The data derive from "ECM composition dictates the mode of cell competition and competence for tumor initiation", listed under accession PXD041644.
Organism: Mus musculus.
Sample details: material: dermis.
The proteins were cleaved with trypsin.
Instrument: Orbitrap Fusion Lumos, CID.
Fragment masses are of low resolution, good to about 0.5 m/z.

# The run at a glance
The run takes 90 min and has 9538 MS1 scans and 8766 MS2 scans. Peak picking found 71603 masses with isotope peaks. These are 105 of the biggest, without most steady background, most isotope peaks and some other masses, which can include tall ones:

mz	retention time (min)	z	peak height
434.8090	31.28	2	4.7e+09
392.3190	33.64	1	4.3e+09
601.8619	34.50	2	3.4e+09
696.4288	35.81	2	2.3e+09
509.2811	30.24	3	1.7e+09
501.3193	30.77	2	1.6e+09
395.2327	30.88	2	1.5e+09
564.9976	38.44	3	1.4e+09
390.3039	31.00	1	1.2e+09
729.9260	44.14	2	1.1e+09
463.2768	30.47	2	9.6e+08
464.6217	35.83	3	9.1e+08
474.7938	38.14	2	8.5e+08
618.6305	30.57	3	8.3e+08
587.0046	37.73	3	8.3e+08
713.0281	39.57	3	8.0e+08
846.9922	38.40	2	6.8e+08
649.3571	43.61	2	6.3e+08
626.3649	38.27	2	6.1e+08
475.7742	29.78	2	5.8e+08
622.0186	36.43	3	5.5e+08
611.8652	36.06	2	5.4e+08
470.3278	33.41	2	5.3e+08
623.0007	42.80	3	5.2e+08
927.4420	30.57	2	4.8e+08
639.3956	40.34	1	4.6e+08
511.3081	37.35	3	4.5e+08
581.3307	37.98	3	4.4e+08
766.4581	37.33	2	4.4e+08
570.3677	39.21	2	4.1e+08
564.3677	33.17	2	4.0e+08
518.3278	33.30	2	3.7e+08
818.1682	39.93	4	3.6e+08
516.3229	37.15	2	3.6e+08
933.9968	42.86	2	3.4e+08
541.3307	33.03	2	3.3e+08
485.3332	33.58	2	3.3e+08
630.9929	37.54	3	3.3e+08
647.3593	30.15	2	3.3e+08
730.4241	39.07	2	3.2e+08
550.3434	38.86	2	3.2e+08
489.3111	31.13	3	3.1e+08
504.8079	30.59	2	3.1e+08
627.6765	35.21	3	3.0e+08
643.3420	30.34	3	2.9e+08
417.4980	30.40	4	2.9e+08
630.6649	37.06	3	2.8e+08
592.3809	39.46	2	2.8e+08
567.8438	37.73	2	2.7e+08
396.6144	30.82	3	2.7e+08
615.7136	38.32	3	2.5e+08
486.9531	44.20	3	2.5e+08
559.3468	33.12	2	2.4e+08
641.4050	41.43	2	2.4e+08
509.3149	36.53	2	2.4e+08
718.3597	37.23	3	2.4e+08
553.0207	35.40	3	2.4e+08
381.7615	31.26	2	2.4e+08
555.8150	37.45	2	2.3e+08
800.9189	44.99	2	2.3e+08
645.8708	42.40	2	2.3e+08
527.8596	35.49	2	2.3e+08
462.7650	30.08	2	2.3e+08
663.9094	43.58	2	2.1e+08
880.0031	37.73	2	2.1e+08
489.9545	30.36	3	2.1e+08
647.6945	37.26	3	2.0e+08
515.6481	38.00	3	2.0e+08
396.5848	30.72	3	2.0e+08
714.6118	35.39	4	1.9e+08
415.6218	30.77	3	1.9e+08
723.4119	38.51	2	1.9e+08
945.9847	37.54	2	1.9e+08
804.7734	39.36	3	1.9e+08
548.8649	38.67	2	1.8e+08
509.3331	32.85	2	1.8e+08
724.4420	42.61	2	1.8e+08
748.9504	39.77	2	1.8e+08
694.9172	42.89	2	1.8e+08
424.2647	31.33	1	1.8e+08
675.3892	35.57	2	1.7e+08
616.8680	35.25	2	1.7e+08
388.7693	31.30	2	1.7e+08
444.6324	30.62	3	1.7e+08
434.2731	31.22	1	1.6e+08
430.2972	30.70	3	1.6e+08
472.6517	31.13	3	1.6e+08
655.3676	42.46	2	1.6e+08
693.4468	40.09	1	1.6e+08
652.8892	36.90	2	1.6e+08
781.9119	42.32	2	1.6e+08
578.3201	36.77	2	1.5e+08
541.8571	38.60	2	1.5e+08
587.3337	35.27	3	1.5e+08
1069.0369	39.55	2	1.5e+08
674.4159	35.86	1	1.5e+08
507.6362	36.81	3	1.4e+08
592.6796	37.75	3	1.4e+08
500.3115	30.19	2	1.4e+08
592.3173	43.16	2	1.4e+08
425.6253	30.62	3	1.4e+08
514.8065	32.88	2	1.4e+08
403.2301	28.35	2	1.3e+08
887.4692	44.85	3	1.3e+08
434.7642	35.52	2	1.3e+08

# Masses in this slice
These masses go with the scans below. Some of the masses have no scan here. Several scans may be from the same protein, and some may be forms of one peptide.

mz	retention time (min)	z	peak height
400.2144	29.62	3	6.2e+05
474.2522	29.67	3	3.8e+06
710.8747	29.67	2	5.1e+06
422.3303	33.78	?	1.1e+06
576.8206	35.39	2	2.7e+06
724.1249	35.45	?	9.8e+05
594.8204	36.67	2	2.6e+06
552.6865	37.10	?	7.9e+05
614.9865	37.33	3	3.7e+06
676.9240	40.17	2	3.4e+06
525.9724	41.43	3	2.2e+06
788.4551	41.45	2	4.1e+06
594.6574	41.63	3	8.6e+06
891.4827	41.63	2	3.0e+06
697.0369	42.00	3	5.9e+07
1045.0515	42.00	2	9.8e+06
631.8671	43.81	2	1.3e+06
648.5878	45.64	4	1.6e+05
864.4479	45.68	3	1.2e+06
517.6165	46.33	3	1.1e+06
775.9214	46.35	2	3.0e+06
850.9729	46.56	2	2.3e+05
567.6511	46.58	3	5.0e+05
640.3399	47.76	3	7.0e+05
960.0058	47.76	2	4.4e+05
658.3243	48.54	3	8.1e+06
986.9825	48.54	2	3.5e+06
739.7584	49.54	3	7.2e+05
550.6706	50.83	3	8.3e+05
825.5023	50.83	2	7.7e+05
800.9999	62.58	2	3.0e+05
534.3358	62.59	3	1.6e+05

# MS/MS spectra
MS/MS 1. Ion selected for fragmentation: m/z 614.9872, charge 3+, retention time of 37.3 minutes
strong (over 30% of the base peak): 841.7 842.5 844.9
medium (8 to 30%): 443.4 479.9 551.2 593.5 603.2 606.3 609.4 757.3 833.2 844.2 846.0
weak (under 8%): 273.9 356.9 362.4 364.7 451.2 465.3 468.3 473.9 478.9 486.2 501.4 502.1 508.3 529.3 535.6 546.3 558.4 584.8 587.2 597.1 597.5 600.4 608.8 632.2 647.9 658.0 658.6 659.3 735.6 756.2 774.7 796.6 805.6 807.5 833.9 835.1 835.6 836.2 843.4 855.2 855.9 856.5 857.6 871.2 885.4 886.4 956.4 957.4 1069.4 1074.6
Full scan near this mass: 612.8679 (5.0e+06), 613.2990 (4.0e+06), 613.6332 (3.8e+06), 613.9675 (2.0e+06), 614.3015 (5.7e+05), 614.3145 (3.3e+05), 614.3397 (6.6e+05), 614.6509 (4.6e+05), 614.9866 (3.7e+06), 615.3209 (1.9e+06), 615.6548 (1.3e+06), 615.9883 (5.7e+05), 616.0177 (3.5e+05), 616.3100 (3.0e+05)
Ions assigned:
546.3: y4
479.9: y8(2+)
465.3: b1
593.5: b2
885.4: b4
443.4: b4(2+)
956.4: b5
835.1: b11(2+)
757.3: b10(2+) or y6-NH3
609.4: prec-H2O(3+)
886.4: b4 13C
Possible peptides:
* (+304.21)-C(+57.02)QYEALVETNRR (0.99)

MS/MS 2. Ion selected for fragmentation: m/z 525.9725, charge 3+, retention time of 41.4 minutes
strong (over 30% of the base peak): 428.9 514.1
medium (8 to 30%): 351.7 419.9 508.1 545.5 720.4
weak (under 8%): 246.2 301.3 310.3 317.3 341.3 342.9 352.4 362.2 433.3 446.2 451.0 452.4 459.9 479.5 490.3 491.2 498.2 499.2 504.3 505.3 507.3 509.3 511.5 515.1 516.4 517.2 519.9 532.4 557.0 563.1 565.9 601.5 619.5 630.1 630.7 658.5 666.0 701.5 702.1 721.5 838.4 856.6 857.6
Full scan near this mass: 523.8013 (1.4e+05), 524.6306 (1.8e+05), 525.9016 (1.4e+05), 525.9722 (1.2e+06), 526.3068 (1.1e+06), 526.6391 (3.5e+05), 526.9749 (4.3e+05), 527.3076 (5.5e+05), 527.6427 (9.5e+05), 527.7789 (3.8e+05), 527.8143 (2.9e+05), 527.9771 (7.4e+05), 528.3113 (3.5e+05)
Ions assigned:
446.2: y4
545.5: y5
658.5: y6
856.6: y8
428.9: y8(2+)
479.5: y9(2+)
433.3: b1
532.4: b2
619.5: b3
720.4: b4
459.9: b6(2+)
516.4: b7(2+)
565.9: b8(2+)
666.0: b10(2+)
419.9: y8-H2O(2+)
514.1: y10-H2O(2+)
721.5: b4 13C
857.6: y8 13C
Possible peptides:
* (+304.21)-QVSTPTLVEAAR (0.99)

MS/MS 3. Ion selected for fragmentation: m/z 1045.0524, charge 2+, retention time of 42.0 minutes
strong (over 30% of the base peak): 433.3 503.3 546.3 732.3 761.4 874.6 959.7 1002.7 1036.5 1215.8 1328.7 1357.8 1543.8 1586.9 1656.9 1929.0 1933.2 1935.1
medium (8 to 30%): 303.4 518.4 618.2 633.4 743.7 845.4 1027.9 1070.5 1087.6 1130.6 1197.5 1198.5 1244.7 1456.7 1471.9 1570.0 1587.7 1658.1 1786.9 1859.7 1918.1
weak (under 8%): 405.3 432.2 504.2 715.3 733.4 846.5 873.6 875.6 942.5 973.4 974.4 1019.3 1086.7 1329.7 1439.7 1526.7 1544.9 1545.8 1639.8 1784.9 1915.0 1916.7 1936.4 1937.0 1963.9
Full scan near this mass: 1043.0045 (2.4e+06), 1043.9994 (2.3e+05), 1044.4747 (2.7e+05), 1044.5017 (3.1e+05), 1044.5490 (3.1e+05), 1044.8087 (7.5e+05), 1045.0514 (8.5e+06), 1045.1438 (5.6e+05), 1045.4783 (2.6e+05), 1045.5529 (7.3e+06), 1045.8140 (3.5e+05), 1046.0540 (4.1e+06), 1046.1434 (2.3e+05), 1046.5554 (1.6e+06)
Ions assigned:
303.4: y2
432.2: y3
503.3: y4
618.2: y5
732.3: y6
845.4: y7
959.7: y8
1087.6: y9
1215.8: y10
1328.7: y11
1456.7: y12
1543.8: y13
1656.9: y14
433.3: b1
546.3: b2
633.4: b3
761.4: b4
874.6: b5
1002.7: b6
1130.6: b7
1244.7: b8
1357.8: b9
1471.9: b10
1586.9: b11
1786.9: b13
1915.0: b14
715.3: y6-NH3
942.5: y8-NH3
1070.5: y9-NH3
1197.5: y10-H2O
1198.5: y10-NH3
1439.7: y12-NH3
1526.7: y13-NH3
1639.8: y14-NH3
405.3: a1
518.4: a2
1036.5: prec-H2O(2+)
504.2: y4 13C
875.6: b5 13C
1329.7: y11 13C
1544.9: y13 13C
1587.7: b11 13C
Possible peptides:
* (+304.21)-QISQIQQNINDAEQR (0.99)

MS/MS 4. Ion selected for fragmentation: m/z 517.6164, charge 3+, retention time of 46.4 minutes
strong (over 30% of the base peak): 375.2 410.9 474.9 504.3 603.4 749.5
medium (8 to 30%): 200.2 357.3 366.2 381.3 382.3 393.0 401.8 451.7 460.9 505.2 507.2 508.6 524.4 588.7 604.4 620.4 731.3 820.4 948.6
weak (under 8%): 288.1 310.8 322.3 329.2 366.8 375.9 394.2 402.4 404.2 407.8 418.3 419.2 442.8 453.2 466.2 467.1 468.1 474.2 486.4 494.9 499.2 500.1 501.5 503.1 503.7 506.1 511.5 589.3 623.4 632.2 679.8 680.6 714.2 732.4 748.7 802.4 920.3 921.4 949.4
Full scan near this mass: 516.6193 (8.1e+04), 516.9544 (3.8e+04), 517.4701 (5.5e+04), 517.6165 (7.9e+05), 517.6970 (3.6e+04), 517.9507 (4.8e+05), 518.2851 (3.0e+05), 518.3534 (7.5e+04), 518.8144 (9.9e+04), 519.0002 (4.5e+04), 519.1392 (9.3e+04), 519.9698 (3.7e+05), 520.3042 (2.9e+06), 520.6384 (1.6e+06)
Ions assigned:
288.1: y2
375.2: y3
504.3: y4
603.4: y5
366.2: y6(2+)
507.2: b2
620.4: b3
749.5: b4
820.4: b5
410.9: b5(2+)
948.6: b6
474.9: b6(2+)
524.4: b7(2+)
588.7: b8(2+)
357.3: y6-H2O(2+) or y3-H2O
401.8: y7(2+) or b5-H2O(2+)
731.3: y6 or b4-H2O
505.2: y4 13C
604.4: y5 13C
Possible peptides:
* (+304.21)-SDLEAQVESLR (0.99)

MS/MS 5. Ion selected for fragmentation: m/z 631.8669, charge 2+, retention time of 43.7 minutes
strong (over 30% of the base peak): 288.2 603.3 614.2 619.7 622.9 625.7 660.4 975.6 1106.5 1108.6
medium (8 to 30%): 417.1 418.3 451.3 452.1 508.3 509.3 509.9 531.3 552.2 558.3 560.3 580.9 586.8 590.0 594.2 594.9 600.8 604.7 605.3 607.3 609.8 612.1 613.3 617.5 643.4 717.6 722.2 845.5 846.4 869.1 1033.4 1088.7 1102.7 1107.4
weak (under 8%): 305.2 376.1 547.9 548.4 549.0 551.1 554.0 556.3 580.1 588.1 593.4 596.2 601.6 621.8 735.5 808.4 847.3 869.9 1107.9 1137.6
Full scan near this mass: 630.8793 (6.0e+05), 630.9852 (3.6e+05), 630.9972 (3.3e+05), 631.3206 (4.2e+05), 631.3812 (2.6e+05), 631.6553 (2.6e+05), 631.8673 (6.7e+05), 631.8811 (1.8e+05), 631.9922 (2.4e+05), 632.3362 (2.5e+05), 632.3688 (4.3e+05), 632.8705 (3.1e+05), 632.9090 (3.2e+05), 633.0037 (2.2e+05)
Ions assigned:
288.2: y2
417.1: y3
603.3: y5
845.5: y7
418.3: b1
531.3: b2
660.4: b3
975.6: b6
1088.7: b7
622.9: prec-H2O(2+)
Possible peptides:
* (+304.21)-LLEGEEIR (0.99)

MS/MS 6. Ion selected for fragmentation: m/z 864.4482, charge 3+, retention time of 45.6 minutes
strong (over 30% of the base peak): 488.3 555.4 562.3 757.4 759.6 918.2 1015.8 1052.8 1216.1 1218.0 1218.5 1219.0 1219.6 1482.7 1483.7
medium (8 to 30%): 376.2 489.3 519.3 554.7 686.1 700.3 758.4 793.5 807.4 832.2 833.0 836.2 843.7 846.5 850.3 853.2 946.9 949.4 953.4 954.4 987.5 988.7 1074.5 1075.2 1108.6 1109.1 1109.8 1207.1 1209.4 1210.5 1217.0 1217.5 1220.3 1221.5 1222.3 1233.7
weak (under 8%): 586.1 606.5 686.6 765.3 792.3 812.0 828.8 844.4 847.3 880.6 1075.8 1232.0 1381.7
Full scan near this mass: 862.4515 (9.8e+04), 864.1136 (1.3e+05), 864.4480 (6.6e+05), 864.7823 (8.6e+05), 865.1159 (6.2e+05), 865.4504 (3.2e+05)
Ions assigned:
488.3: y4
700.3: y6
757.4: y7
987.5: y9
1074.5: y10
1381.7: y12
1482.7: y13
1015.8: y15(2+)
1108.6: y17(2+)
376.2: b1
562.3: b3
555.4: b5(2+)
686.1: b7(2+)
759.6: b8(2+)
918.2: b11(2+)
946.9: b12(2+)
1052.8: b14(2+)
1209.4: b17(2+)
844.4: b10-H2O(2+)
489.3: y4 13C
758.4: y7 13C
988.7: y9 13C
1483.7: y13 13C
Possible peptides:
* (+304.21)-AADK(+304.21)DTC(+57.02)FSTEGPN(+0.98)LVTR (0.98)

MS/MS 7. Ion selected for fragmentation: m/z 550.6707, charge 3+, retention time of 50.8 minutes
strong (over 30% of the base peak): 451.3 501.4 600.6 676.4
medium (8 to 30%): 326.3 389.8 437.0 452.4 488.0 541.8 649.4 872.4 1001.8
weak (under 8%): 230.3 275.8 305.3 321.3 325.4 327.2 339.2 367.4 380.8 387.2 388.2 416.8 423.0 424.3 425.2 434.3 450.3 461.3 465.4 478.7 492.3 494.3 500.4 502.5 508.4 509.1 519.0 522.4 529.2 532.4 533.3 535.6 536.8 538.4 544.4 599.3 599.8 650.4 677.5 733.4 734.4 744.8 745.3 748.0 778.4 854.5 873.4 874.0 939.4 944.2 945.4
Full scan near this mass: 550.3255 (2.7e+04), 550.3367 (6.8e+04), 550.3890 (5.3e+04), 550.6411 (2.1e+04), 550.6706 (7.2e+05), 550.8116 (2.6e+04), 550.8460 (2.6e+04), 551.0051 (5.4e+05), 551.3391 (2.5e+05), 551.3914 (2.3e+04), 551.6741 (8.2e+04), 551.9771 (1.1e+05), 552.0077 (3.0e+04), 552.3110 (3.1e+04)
Ions assigned:
451.3: y1
649.4: y3
778.4: y4
389.8: y4(2+)
488.0: y6(2+)
676.4: b3
387.2: b4(2+)
872.4: b5
437.0: b5(2+)
1001.8: b6
501.4: b6(2+)
600.6: b8(2+)
532.4: y2-H2O
854.5: b5-H2O
541.8: b7-H2O(2+)
452.4: y1 13C
533.3: y2-H2O 13C
650.4: y3 13C
677.5: b3 13C
873.4: b5 13C
Possible peptides:
* (+304.21)-ELEPVEVVK(+304.21) (0.99)

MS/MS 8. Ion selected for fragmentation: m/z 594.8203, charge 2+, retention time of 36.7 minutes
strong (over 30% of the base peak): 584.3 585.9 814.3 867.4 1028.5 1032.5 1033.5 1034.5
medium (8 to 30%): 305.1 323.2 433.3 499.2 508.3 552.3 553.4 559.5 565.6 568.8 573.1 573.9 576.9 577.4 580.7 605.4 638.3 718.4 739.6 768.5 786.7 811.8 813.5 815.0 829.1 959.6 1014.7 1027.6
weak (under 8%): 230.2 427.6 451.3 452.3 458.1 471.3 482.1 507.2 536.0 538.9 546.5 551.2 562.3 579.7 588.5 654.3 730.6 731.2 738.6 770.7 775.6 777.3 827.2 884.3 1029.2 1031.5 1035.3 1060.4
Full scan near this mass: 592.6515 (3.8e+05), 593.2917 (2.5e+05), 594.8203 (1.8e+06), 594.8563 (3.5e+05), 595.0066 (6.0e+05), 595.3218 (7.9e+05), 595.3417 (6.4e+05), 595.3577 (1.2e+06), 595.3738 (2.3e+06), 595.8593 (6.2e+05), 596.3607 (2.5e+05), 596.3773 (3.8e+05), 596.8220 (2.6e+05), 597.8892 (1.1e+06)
Ions assigned:
584.3: y4
605.4: b3
768.5: b4
867.4: b5
1014.7: b6
305.1: y2-NH3
458.1: b2-H2O
588.5: b3-NH3
577.4: a3
585.9: prec-H2O(2+)
Possible peptides:
* (+304.21)-GNEYVFR (0.95)

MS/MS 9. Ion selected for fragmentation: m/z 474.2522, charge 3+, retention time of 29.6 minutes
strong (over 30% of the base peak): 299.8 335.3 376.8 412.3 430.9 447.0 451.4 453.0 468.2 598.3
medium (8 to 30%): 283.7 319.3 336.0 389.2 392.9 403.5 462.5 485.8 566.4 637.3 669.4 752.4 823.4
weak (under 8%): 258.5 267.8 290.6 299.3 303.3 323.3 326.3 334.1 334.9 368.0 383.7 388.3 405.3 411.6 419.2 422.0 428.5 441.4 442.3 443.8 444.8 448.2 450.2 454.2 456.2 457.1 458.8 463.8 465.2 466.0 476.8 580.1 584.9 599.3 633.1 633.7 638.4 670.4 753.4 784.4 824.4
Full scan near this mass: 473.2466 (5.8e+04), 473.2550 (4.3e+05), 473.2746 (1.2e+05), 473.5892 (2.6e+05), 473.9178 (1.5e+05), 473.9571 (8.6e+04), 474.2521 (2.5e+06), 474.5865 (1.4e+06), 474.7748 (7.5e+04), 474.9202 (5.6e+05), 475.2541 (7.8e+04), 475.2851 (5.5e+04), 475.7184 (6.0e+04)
Ions assigned:
451.4: y1
598.3: y2
299.8: y2(2+)
669.4: y3
335.3: y3(2+)
784.4: y4
392.9: y4(2+)
419.2: b1
566.4: b2
283.7: b2(2+)
637.3: b3
319.3: b3(2+)
752.4: b4
376.8: b4(2+)
823.4: b5
412.3: b5(2+)
485.8: b6(2+)
403.5: b5-H2O(2+)
468.2: prec-H2O(3+)
599.3: y2 13C
638.4: b3 13C
670.4: y3 13C
753.4: b4 13C
824.4: b5 13C
Possible peptides:
* (+304.21)-NM(+15.99)ADAM(+15.99)K(+304.21) (0.99)

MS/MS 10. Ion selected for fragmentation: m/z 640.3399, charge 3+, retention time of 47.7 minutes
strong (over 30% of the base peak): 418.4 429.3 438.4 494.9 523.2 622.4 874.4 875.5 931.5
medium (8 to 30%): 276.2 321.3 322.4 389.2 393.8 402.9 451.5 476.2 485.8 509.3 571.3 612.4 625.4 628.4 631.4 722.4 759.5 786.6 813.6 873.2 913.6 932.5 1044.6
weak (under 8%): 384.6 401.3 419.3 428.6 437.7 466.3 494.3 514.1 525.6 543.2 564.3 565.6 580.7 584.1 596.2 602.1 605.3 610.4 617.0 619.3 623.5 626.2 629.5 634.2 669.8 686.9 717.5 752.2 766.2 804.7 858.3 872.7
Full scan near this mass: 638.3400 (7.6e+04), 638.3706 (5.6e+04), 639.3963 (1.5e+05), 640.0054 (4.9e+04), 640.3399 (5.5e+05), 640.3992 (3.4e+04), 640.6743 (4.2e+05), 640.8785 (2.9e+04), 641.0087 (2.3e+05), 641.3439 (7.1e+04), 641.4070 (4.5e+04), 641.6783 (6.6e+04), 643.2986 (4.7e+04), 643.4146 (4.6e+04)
Ions assigned:
276.2: y2
389.2: y3
476.2: y4
759.5: y7
874.4: y8
437.7: y8(2+)
931.5: y9
466.3: y9(2+)
1044.6: y10
418.4: b1
717.5: b4
402.9: b5(2+)
875.5: b6
494.9: b7(2+)
686.9: b11(2+)
722.4: b12(2+)
873.2: b15(2+)
813.6: b14-H2O(2+)
523.2: y10(2+) or b8(2+)
419.3: b1 13C
932.5: y9 13C
Possible peptides:
* (+304.21)-LPSDSALGDDPASLTR (0.99)

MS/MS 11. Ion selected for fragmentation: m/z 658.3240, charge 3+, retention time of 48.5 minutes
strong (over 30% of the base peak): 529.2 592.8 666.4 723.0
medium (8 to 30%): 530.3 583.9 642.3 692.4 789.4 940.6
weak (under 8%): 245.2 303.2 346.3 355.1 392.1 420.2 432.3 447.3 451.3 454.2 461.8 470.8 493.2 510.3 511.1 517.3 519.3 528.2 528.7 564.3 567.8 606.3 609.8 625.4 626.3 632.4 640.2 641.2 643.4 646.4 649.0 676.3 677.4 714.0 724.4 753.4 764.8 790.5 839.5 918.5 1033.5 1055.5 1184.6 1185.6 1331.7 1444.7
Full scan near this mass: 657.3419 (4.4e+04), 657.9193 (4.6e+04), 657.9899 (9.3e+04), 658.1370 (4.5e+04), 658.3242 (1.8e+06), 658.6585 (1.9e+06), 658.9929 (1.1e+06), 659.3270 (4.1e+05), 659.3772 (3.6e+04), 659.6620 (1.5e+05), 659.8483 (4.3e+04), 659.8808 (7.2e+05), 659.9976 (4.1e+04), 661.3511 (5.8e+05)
Ions assigned:
529.2: y4
642.3: y5
789.4: y6
918.5: y7
1033.5: y8
420.2: b1
692.4: b4
839.5: b5
940.6: b6
470.8: b6(2+)
1055.5: b7
528.2: b7(2+)
1184.6: b8
592.8: b8(2+)
1331.7: b9
666.4: b9(2+)
723.0: b10(2+)
519.3: b7-H2O(2+)
583.9: b8-H2O(2+)
714.0: b10-H2O(2+)
530.3: y4 13C
643.4: y5 13C
790.5: y6 13C
1185.6: b8 13C
Possible peptides:
* (+304.21)-DSGQFTDEFLPEQR (0.99)

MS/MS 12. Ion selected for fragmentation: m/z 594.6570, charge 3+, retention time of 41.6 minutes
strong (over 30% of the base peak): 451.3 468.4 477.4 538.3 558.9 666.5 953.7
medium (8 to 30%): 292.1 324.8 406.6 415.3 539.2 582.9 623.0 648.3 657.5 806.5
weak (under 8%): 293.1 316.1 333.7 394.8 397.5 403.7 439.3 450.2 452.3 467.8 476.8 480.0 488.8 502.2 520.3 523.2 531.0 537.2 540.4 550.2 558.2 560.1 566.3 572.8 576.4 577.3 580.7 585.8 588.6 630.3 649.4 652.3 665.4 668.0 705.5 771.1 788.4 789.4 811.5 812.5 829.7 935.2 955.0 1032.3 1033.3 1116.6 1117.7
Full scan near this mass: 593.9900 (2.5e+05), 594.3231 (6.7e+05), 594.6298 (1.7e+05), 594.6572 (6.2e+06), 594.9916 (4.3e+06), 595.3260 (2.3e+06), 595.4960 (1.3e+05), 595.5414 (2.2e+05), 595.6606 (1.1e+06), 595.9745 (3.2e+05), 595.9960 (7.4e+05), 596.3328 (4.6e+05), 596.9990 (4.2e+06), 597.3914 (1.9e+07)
Ions assigned:
451.3: y1
538.3: y2
666.5: y3
333.7: y3(2+)
415.3: y4(2+)
488.8: y5(2+)
576.4: b3
705.5: b4
806.5: b5
403.7: b5(2+)
953.7: b6
1116.6: b7
558.9: b7(2+)
623.0: b8(2+)
811.5: y4-H2O
394.8: b5-H2O(2+)
468.4: b6-H2O(2+)
657.5: b9-H2O(2+)
477.4: a2 or b6(2+)
452.3: y1 13C
539.2: y2 13C
577.3: b3 13C
1117.7: b7 13C
Possible peptides:
* (+304.21)-AEAETFYQSK(+304.21) (0.99)

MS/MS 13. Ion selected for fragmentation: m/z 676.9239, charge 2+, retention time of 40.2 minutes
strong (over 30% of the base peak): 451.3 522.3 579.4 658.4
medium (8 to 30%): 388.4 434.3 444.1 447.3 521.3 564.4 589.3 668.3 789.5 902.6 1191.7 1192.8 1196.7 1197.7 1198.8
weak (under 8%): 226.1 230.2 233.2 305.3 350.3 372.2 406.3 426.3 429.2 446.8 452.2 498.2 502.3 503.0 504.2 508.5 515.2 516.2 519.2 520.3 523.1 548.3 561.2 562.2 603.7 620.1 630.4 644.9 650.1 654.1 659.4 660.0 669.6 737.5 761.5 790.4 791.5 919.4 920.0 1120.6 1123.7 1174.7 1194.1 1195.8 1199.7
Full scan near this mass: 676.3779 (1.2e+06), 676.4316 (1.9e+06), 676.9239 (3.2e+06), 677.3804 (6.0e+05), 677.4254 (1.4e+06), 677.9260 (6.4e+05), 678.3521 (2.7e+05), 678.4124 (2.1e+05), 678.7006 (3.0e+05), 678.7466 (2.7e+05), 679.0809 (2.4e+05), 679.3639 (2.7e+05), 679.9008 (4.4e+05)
Ions assigned:
451.3: y1
564.4: y2
791.5: y4
919.4: y6
434.3: b1
562.2: b3
789.5: b5
658.4: b4-H2O
406.3: a1
761.5: a5
902.6: b6 or y6-NH3
452.2: y1 13C
790.4: b5 13C
Possible peptides:
* (+304.21)-EAGNILK(+304.21) (0.60)

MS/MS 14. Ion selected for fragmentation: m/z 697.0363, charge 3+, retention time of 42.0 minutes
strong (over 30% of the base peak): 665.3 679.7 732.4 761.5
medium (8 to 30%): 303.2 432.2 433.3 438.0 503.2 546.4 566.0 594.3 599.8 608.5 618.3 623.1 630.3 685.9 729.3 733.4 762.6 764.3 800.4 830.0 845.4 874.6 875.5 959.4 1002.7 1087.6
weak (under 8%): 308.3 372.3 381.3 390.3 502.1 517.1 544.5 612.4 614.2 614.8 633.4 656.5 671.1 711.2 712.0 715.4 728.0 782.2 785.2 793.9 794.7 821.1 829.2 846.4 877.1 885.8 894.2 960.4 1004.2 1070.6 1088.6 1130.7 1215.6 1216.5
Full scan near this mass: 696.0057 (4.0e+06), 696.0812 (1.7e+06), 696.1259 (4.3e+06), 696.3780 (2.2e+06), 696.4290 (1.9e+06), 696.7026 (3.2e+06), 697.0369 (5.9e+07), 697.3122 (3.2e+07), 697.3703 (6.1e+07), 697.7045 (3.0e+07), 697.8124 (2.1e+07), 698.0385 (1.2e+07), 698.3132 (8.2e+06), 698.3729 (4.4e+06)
The same neutral mass as scan 3, at another charge and at about the same time. Recurring here: scan 3's y3, y4, y5, y6, y7, y8, y9 and y10.
Ions assigned:
303.2: y2
432.2: y3
503.2: y4
618.3: y5
732.4: y6
845.4: y7
959.4: y8
1087.6: y9
544.5: y9(2+)
1215.6: y10
608.5: y10(2+)
665.3: y11(2+)
729.3: y12(2+)
546.4: b2
633.4: b3
761.5: b4
874.6: b5
438.0: b5(2+)
1002.7: b6
1130.7: b7
566.0: b7(2+)
623.1: b8(2+)
679.7: b9(2+)
793.9: b11(2+)
894.2: b13(2+)
715.4: y6-NH3
733.4: y6 13C
762.6: b4 13C
846.4: y7 13C
875.5: b5 13C
960.4: y8 13C
1088.6: y9 13C
1216.5: y10 13C
Possible peptides:
* (+304.21)-QISQIQQNINDAEQR (0.99)

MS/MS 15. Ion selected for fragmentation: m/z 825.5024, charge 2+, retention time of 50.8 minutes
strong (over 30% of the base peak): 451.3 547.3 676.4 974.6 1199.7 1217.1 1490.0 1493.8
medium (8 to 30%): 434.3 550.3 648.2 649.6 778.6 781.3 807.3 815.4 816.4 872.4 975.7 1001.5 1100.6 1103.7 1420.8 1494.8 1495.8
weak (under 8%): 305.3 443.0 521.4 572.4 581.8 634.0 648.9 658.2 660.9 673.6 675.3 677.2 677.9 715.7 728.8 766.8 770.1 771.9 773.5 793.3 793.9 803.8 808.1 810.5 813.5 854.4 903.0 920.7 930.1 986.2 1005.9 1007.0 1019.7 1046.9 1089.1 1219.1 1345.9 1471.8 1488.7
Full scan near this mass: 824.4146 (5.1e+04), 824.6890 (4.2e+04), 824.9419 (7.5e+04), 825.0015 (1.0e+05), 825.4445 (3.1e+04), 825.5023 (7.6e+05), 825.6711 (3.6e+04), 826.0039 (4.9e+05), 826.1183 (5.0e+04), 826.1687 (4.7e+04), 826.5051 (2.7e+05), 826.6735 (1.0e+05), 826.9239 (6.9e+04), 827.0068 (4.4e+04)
The same neutral mass as scan 7, in a different charge state and at about the same time. Shared peaks include that scan's b3, b5, b6, y1, y3 and y4.
Ions assigned:
451.3: y1
550.3: y2
649.6: y3
778.6: y4
974.6: y6
1103.7: y7
434.3: b1
547.3: b2
676.4: b3
773.5: b4
872.4: b5
1001.5: b6
1100.6: b7
1199.7: b8
816.4: prec-H2O(2+)
975.7: y6 13C
Possible peptides:
* (+304.21)-ELEPVEVVK(+304.21) (0.99)

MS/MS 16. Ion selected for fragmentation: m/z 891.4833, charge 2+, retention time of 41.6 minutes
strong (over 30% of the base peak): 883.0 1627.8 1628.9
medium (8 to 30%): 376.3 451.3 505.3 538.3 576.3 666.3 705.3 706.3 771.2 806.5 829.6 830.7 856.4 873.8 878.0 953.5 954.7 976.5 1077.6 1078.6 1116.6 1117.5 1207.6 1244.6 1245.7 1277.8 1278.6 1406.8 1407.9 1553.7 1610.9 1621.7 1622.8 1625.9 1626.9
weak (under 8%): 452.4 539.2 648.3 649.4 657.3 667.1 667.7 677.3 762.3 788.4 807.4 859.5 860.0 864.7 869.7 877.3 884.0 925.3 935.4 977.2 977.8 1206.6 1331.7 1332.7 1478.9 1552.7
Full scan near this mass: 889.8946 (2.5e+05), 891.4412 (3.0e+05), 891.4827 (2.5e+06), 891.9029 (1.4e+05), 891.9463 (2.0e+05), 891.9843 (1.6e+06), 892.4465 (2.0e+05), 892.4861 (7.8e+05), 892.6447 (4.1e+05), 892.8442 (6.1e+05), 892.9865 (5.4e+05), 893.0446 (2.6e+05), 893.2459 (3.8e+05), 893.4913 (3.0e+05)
Same neutral mass as scan 12, at another charge and at about the same time. Shared peaks include that scan's b3, b4, b5, b6, b7, y1, y2 and y3.
Ions assigned:
451.3: y1
538.3: y2
666.3: y3
829.6: y4
976.5: y5
1077.6: y6
1206.6: y7
1277.8: y8
1406.8: y9
376.3: b1
505.3: b2
576.3: b3
705.3: b4
806.5: b5
953.5: b6
1116.6: b7
1244.6: b8
1331.7: b9
648.3: y3-H2O
649.4: y3-NH3
788.4: b5-H2O
935.4: b6-H2O
677.3: a4
452.4: y1 13C
539.2: y2 13C
667.1: y3 13C
706.3: b4 13C
807.4: b5 13C
830.7: y4 13C
954.7: b6 13C
Possible peptides:
* (+304.21)-AEAETFYQSK(+304.21) (0.99)

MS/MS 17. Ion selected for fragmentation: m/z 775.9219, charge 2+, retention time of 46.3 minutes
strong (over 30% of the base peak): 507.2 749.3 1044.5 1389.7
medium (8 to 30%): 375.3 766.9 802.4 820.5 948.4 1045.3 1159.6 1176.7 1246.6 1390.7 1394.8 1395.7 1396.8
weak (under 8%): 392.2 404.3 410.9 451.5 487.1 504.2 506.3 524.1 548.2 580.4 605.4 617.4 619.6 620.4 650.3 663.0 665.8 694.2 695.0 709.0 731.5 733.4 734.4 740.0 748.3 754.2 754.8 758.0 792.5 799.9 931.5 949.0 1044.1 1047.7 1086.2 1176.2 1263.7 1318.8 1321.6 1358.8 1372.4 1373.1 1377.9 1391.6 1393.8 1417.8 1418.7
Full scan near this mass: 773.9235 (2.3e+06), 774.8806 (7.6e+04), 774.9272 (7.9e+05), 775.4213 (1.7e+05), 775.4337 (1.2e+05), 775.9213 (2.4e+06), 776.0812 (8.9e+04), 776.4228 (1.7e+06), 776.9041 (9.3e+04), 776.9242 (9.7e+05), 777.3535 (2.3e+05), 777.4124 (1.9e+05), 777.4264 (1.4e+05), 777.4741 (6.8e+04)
The same neutral mass as scan 4, at another charge and at about the same time. Recurring here: scan 4's b2, b3, b4, b5, b6, y3 and y4.
Ions assigned:
375.3: y3
504.2: y4
802.4: y7
1044.5: y9
1159.6: y10
580.4: y10(2+)
392.2: b1
507.2: b2
620.4: b3
749.3: b4
820.5: b5
948.4: b6
1047.7: b7
1176.7: b8
1263.7: b9
1246.6: b9-NH3
1358.8: b10-H2O
766.9: prec-H2O(2+)
Possible peptides:
* (+304.21)-SDLEAQVESLR (0.99)

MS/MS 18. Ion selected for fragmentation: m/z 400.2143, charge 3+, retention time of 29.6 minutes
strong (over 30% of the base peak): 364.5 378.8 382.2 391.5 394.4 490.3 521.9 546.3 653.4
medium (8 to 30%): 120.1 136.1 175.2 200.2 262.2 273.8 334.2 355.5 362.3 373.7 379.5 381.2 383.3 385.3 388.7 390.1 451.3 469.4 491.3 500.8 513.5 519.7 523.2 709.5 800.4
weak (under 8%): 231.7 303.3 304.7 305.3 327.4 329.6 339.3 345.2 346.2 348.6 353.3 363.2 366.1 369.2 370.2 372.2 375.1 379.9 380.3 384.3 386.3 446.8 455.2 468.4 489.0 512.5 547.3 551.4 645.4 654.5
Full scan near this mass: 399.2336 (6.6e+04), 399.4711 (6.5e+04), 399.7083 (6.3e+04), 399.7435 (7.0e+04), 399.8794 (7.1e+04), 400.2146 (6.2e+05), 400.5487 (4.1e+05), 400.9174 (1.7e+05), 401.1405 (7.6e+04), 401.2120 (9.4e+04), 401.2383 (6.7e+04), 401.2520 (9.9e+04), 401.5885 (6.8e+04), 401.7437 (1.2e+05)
Ions assigned:
175.2: y1
262.2: y2
200.2: y3(2+)
546.3: y4
273.8: y4(2+)
709.5: y5
355.5: y5(2+)
362.3: b1
490.3: b2
653.4: b3
800.4: b4
469.4: b5(2+)
381.2: y3-H2O
382.2: y3-NH3
334.2: a1
394.4: prec-H2O(3+)
120.1: F immonium
136.1: Y immonium
383.3: y3-NH3 13C
491.3: b2 13C
547.3: y4 13C
654.5: b3 13C
Possible peptides:
* (+304.21)-GQYFHSR (0.98)

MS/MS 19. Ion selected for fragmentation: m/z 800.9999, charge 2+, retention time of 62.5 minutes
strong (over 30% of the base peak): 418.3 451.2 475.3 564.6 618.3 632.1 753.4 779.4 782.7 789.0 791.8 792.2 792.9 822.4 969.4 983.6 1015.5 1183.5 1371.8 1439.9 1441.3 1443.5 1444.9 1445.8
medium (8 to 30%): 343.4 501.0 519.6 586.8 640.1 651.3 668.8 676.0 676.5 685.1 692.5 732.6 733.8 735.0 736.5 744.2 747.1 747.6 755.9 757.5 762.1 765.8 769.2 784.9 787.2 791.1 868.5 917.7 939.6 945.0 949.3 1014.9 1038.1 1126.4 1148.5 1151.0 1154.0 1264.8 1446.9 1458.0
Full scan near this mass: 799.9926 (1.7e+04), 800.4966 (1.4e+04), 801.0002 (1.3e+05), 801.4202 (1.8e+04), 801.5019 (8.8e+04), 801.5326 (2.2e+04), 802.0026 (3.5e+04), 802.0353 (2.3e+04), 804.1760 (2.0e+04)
Ions assigned:
451.2: y1
564.6: y2
651.3: y3
822.4: y5
969.4: y6
1183.5: y8
418.3: b1
779.4: b4
792.2: prec-H2O(2+)
792.9: prec-NH3(2+)
Possible peptides:
* (+304.21)-LTLFGNSLK(+304.21) (0.99)

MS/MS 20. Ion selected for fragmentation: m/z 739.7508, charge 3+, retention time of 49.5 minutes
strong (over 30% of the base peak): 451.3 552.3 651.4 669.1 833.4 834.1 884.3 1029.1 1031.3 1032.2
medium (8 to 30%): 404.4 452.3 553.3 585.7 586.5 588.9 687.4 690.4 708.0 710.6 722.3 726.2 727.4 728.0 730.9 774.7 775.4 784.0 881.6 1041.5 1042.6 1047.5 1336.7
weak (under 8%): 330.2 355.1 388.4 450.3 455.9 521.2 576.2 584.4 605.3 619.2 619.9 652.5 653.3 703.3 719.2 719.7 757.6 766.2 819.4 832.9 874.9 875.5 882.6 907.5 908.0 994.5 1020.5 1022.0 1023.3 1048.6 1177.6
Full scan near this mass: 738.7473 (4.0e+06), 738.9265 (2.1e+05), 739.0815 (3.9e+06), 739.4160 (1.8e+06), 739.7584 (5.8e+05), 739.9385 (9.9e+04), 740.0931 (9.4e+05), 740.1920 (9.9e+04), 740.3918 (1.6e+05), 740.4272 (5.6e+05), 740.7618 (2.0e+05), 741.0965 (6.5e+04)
Ions assigned:
451.3: y1
552.3: y2
651.4: y3
881.6: y5
588.9: y8(2+)
907.5: y14(2+)
404.4: b1
687.4: b4
1041.5: b7
521.2: b7(2+)
619.2: b9(2+)
1336.7: b10
669.1: b10(2+)
784.0: b12(2+)
833.4: b13(2+)
884.3: b14(2+)
710.6: b11-H2O(2+)
452.3: y1 13C
553.3: y2 13C
652.5: y3 13C
882.6: y5 13C
1042.6: b7 13C
Possible peptides:
* (+304.21)-VPDAPEQPVVTEVTK(+304.21) (0.90)

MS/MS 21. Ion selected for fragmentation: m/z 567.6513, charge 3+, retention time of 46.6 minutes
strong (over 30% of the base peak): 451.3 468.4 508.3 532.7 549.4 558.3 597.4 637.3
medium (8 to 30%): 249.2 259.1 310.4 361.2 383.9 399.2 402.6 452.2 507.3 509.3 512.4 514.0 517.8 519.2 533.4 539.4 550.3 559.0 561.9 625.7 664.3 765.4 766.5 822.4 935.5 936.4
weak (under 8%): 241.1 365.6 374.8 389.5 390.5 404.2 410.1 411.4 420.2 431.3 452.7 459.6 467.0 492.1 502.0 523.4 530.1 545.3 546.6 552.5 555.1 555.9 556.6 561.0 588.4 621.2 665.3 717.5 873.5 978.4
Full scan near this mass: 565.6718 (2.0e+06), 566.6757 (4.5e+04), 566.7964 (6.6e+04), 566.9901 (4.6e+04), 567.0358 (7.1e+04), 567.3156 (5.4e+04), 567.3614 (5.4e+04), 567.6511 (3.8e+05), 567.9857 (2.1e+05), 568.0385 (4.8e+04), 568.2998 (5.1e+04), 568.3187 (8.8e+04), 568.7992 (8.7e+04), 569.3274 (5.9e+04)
Ions assigned:
451.3: y1
508.3: y2
637.3: y3
766.5: y4
383.9: y4(2+)
519.2: y7(2+)
664.3: b3
765.4: b4
822.4: b5
935.5: b6
468.4: b6(2+)
532.7: b7(2+)
597.4: b8(2+)
625.7: b9(2+)
588.4: b8-H2O(2+)
561.9: prec-H2O(3+)
452.2: y1 13C
509.3: y2 13C
665.3: b3 13C
936.4: b6 13C
Possible peptides:
* (+304.21)-MEVTGLEEGK(+304.21) (0.99)

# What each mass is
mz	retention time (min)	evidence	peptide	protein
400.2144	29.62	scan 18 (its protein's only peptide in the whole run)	(+304.21)-GQYFHSR	Fmo2 (rests on one peptide)
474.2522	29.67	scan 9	(+304.21)-NM(+15.99)ADAM(+15.99)K(+304.21)	Acly
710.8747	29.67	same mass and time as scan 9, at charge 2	(+304.21)-NM(+15.99)ADAM(+15.99)K(+304.21)	Acly
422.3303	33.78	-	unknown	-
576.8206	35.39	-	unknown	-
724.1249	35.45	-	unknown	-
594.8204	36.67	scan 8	(+304.21)-GNEYVFR	Ttn
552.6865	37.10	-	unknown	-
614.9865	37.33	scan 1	(+304.21)-C(+57.02)QYEALVETNRR	Krt34 (or a close relative)
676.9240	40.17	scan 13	(+304.21)-EAGNILK(+304.21) (uncertain)	-
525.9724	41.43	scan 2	(+304.21)-QVSTPTLVEAAR	Alb
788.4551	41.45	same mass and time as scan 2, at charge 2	(+304.21)-QVSTPTLVEAAR	Alb
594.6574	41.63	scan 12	(+304.21)-AEAETFYQSK(+304.21)	Krt1 (or a close relative)
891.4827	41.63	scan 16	(+304.21)-AEAETFYQSK(+304.21)	Krt1 (or a close relative)
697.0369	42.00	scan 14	(+304.21)-QISQIQQNINDAEQR	Krt1 (or a close relative)
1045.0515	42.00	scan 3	(+304.21)-QISQIQQNINDAEQR	Krt1 (or a close relative)
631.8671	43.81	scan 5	(+304.21)-LLEGEEIR	Krt1 (or a close relative)
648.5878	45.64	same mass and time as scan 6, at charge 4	(+304.21)-AADK(+304.21)DTC(+57.02)FSTEGPN(+0.98)LVTR	Alb
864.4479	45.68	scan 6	(+304.21)-AADK(+304.21)DTC(+57.02)FSTEGPN(+0.98)LVTR	Alb
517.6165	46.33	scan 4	(+304.21)-SDLEAQVESLR	Krt34 (or a close relative)
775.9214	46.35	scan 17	(+304.21)-SDLEAQVESLR	Krt34 (or a close relative)
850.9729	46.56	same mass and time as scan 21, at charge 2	(+304.21)-MEVTGLEEGK(+304.21)	Ttn
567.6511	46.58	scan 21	(+304.21)-MEVTGLEEGK(+304.21)	Ttn
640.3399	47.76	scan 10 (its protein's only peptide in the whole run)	(+304.21)-LPSDSALGDDPASLTR	Mgat1 (rests on one peptide)
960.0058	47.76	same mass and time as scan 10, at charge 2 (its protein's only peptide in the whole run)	(+304.21)-LPSDSALGDDPASLTR	Mgat1 (rests on one peptide)
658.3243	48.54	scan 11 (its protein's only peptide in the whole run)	(+304.21)-DSGQFTDEFLPEQR	Nid2 (rests on one peptide)
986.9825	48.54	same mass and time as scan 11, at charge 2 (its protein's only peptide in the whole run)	(+304.21)-DSGQFTDEFLPEQR	Nid2 (rests on one peptide)
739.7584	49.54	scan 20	(+304.21)-VPDAPEQPVVTEVTK(+304.21)	Ttn
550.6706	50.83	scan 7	(+304.21)-ELEPVEVVK(+304.21)	Ttn
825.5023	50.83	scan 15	(+304.21)-ELEPVEVVK(+304.21)	Ttn
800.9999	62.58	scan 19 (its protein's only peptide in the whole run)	(+304.21)-LTLFGNSLK(+304.21)	Lrrc15 (rests on one peptide)
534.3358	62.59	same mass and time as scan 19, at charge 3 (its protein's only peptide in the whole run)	(+304.21)-LTLFGNSLK(+304.21)	Lrrc15 (rests on one peptide)

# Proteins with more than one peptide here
- Scans 1, 4 and 17: 2 peptides of Keratin, type I cuticular Ha4 (Krt34, Q9D646). These scans cover residues 174-184 and 230-241 of its 392 residues. Each could also come from a close relative.
- Scans 2 and 6: 2 peptides of Albumin (Alb, P07724). These scans cover residues 441-452 and 585-602 of its 608 residues.
- Scans 3, 5, 12, 14 and 16: 3 peptides of Keratin, type II cytoskeletal 1 (Krt1, P04104). These scans cover residues 375-384, 426-440 and 493-500 of its 637 residues. 1 of the peptides could also come from a close relative.
- Scans 7, 8, 15, 20 and 21: 4 peptides of Titin (Ttn, A2ASS6). These scans cover residues 5848-5856, 15435-15444, 18800-18814 and 28822-28828 of its 35213 residues.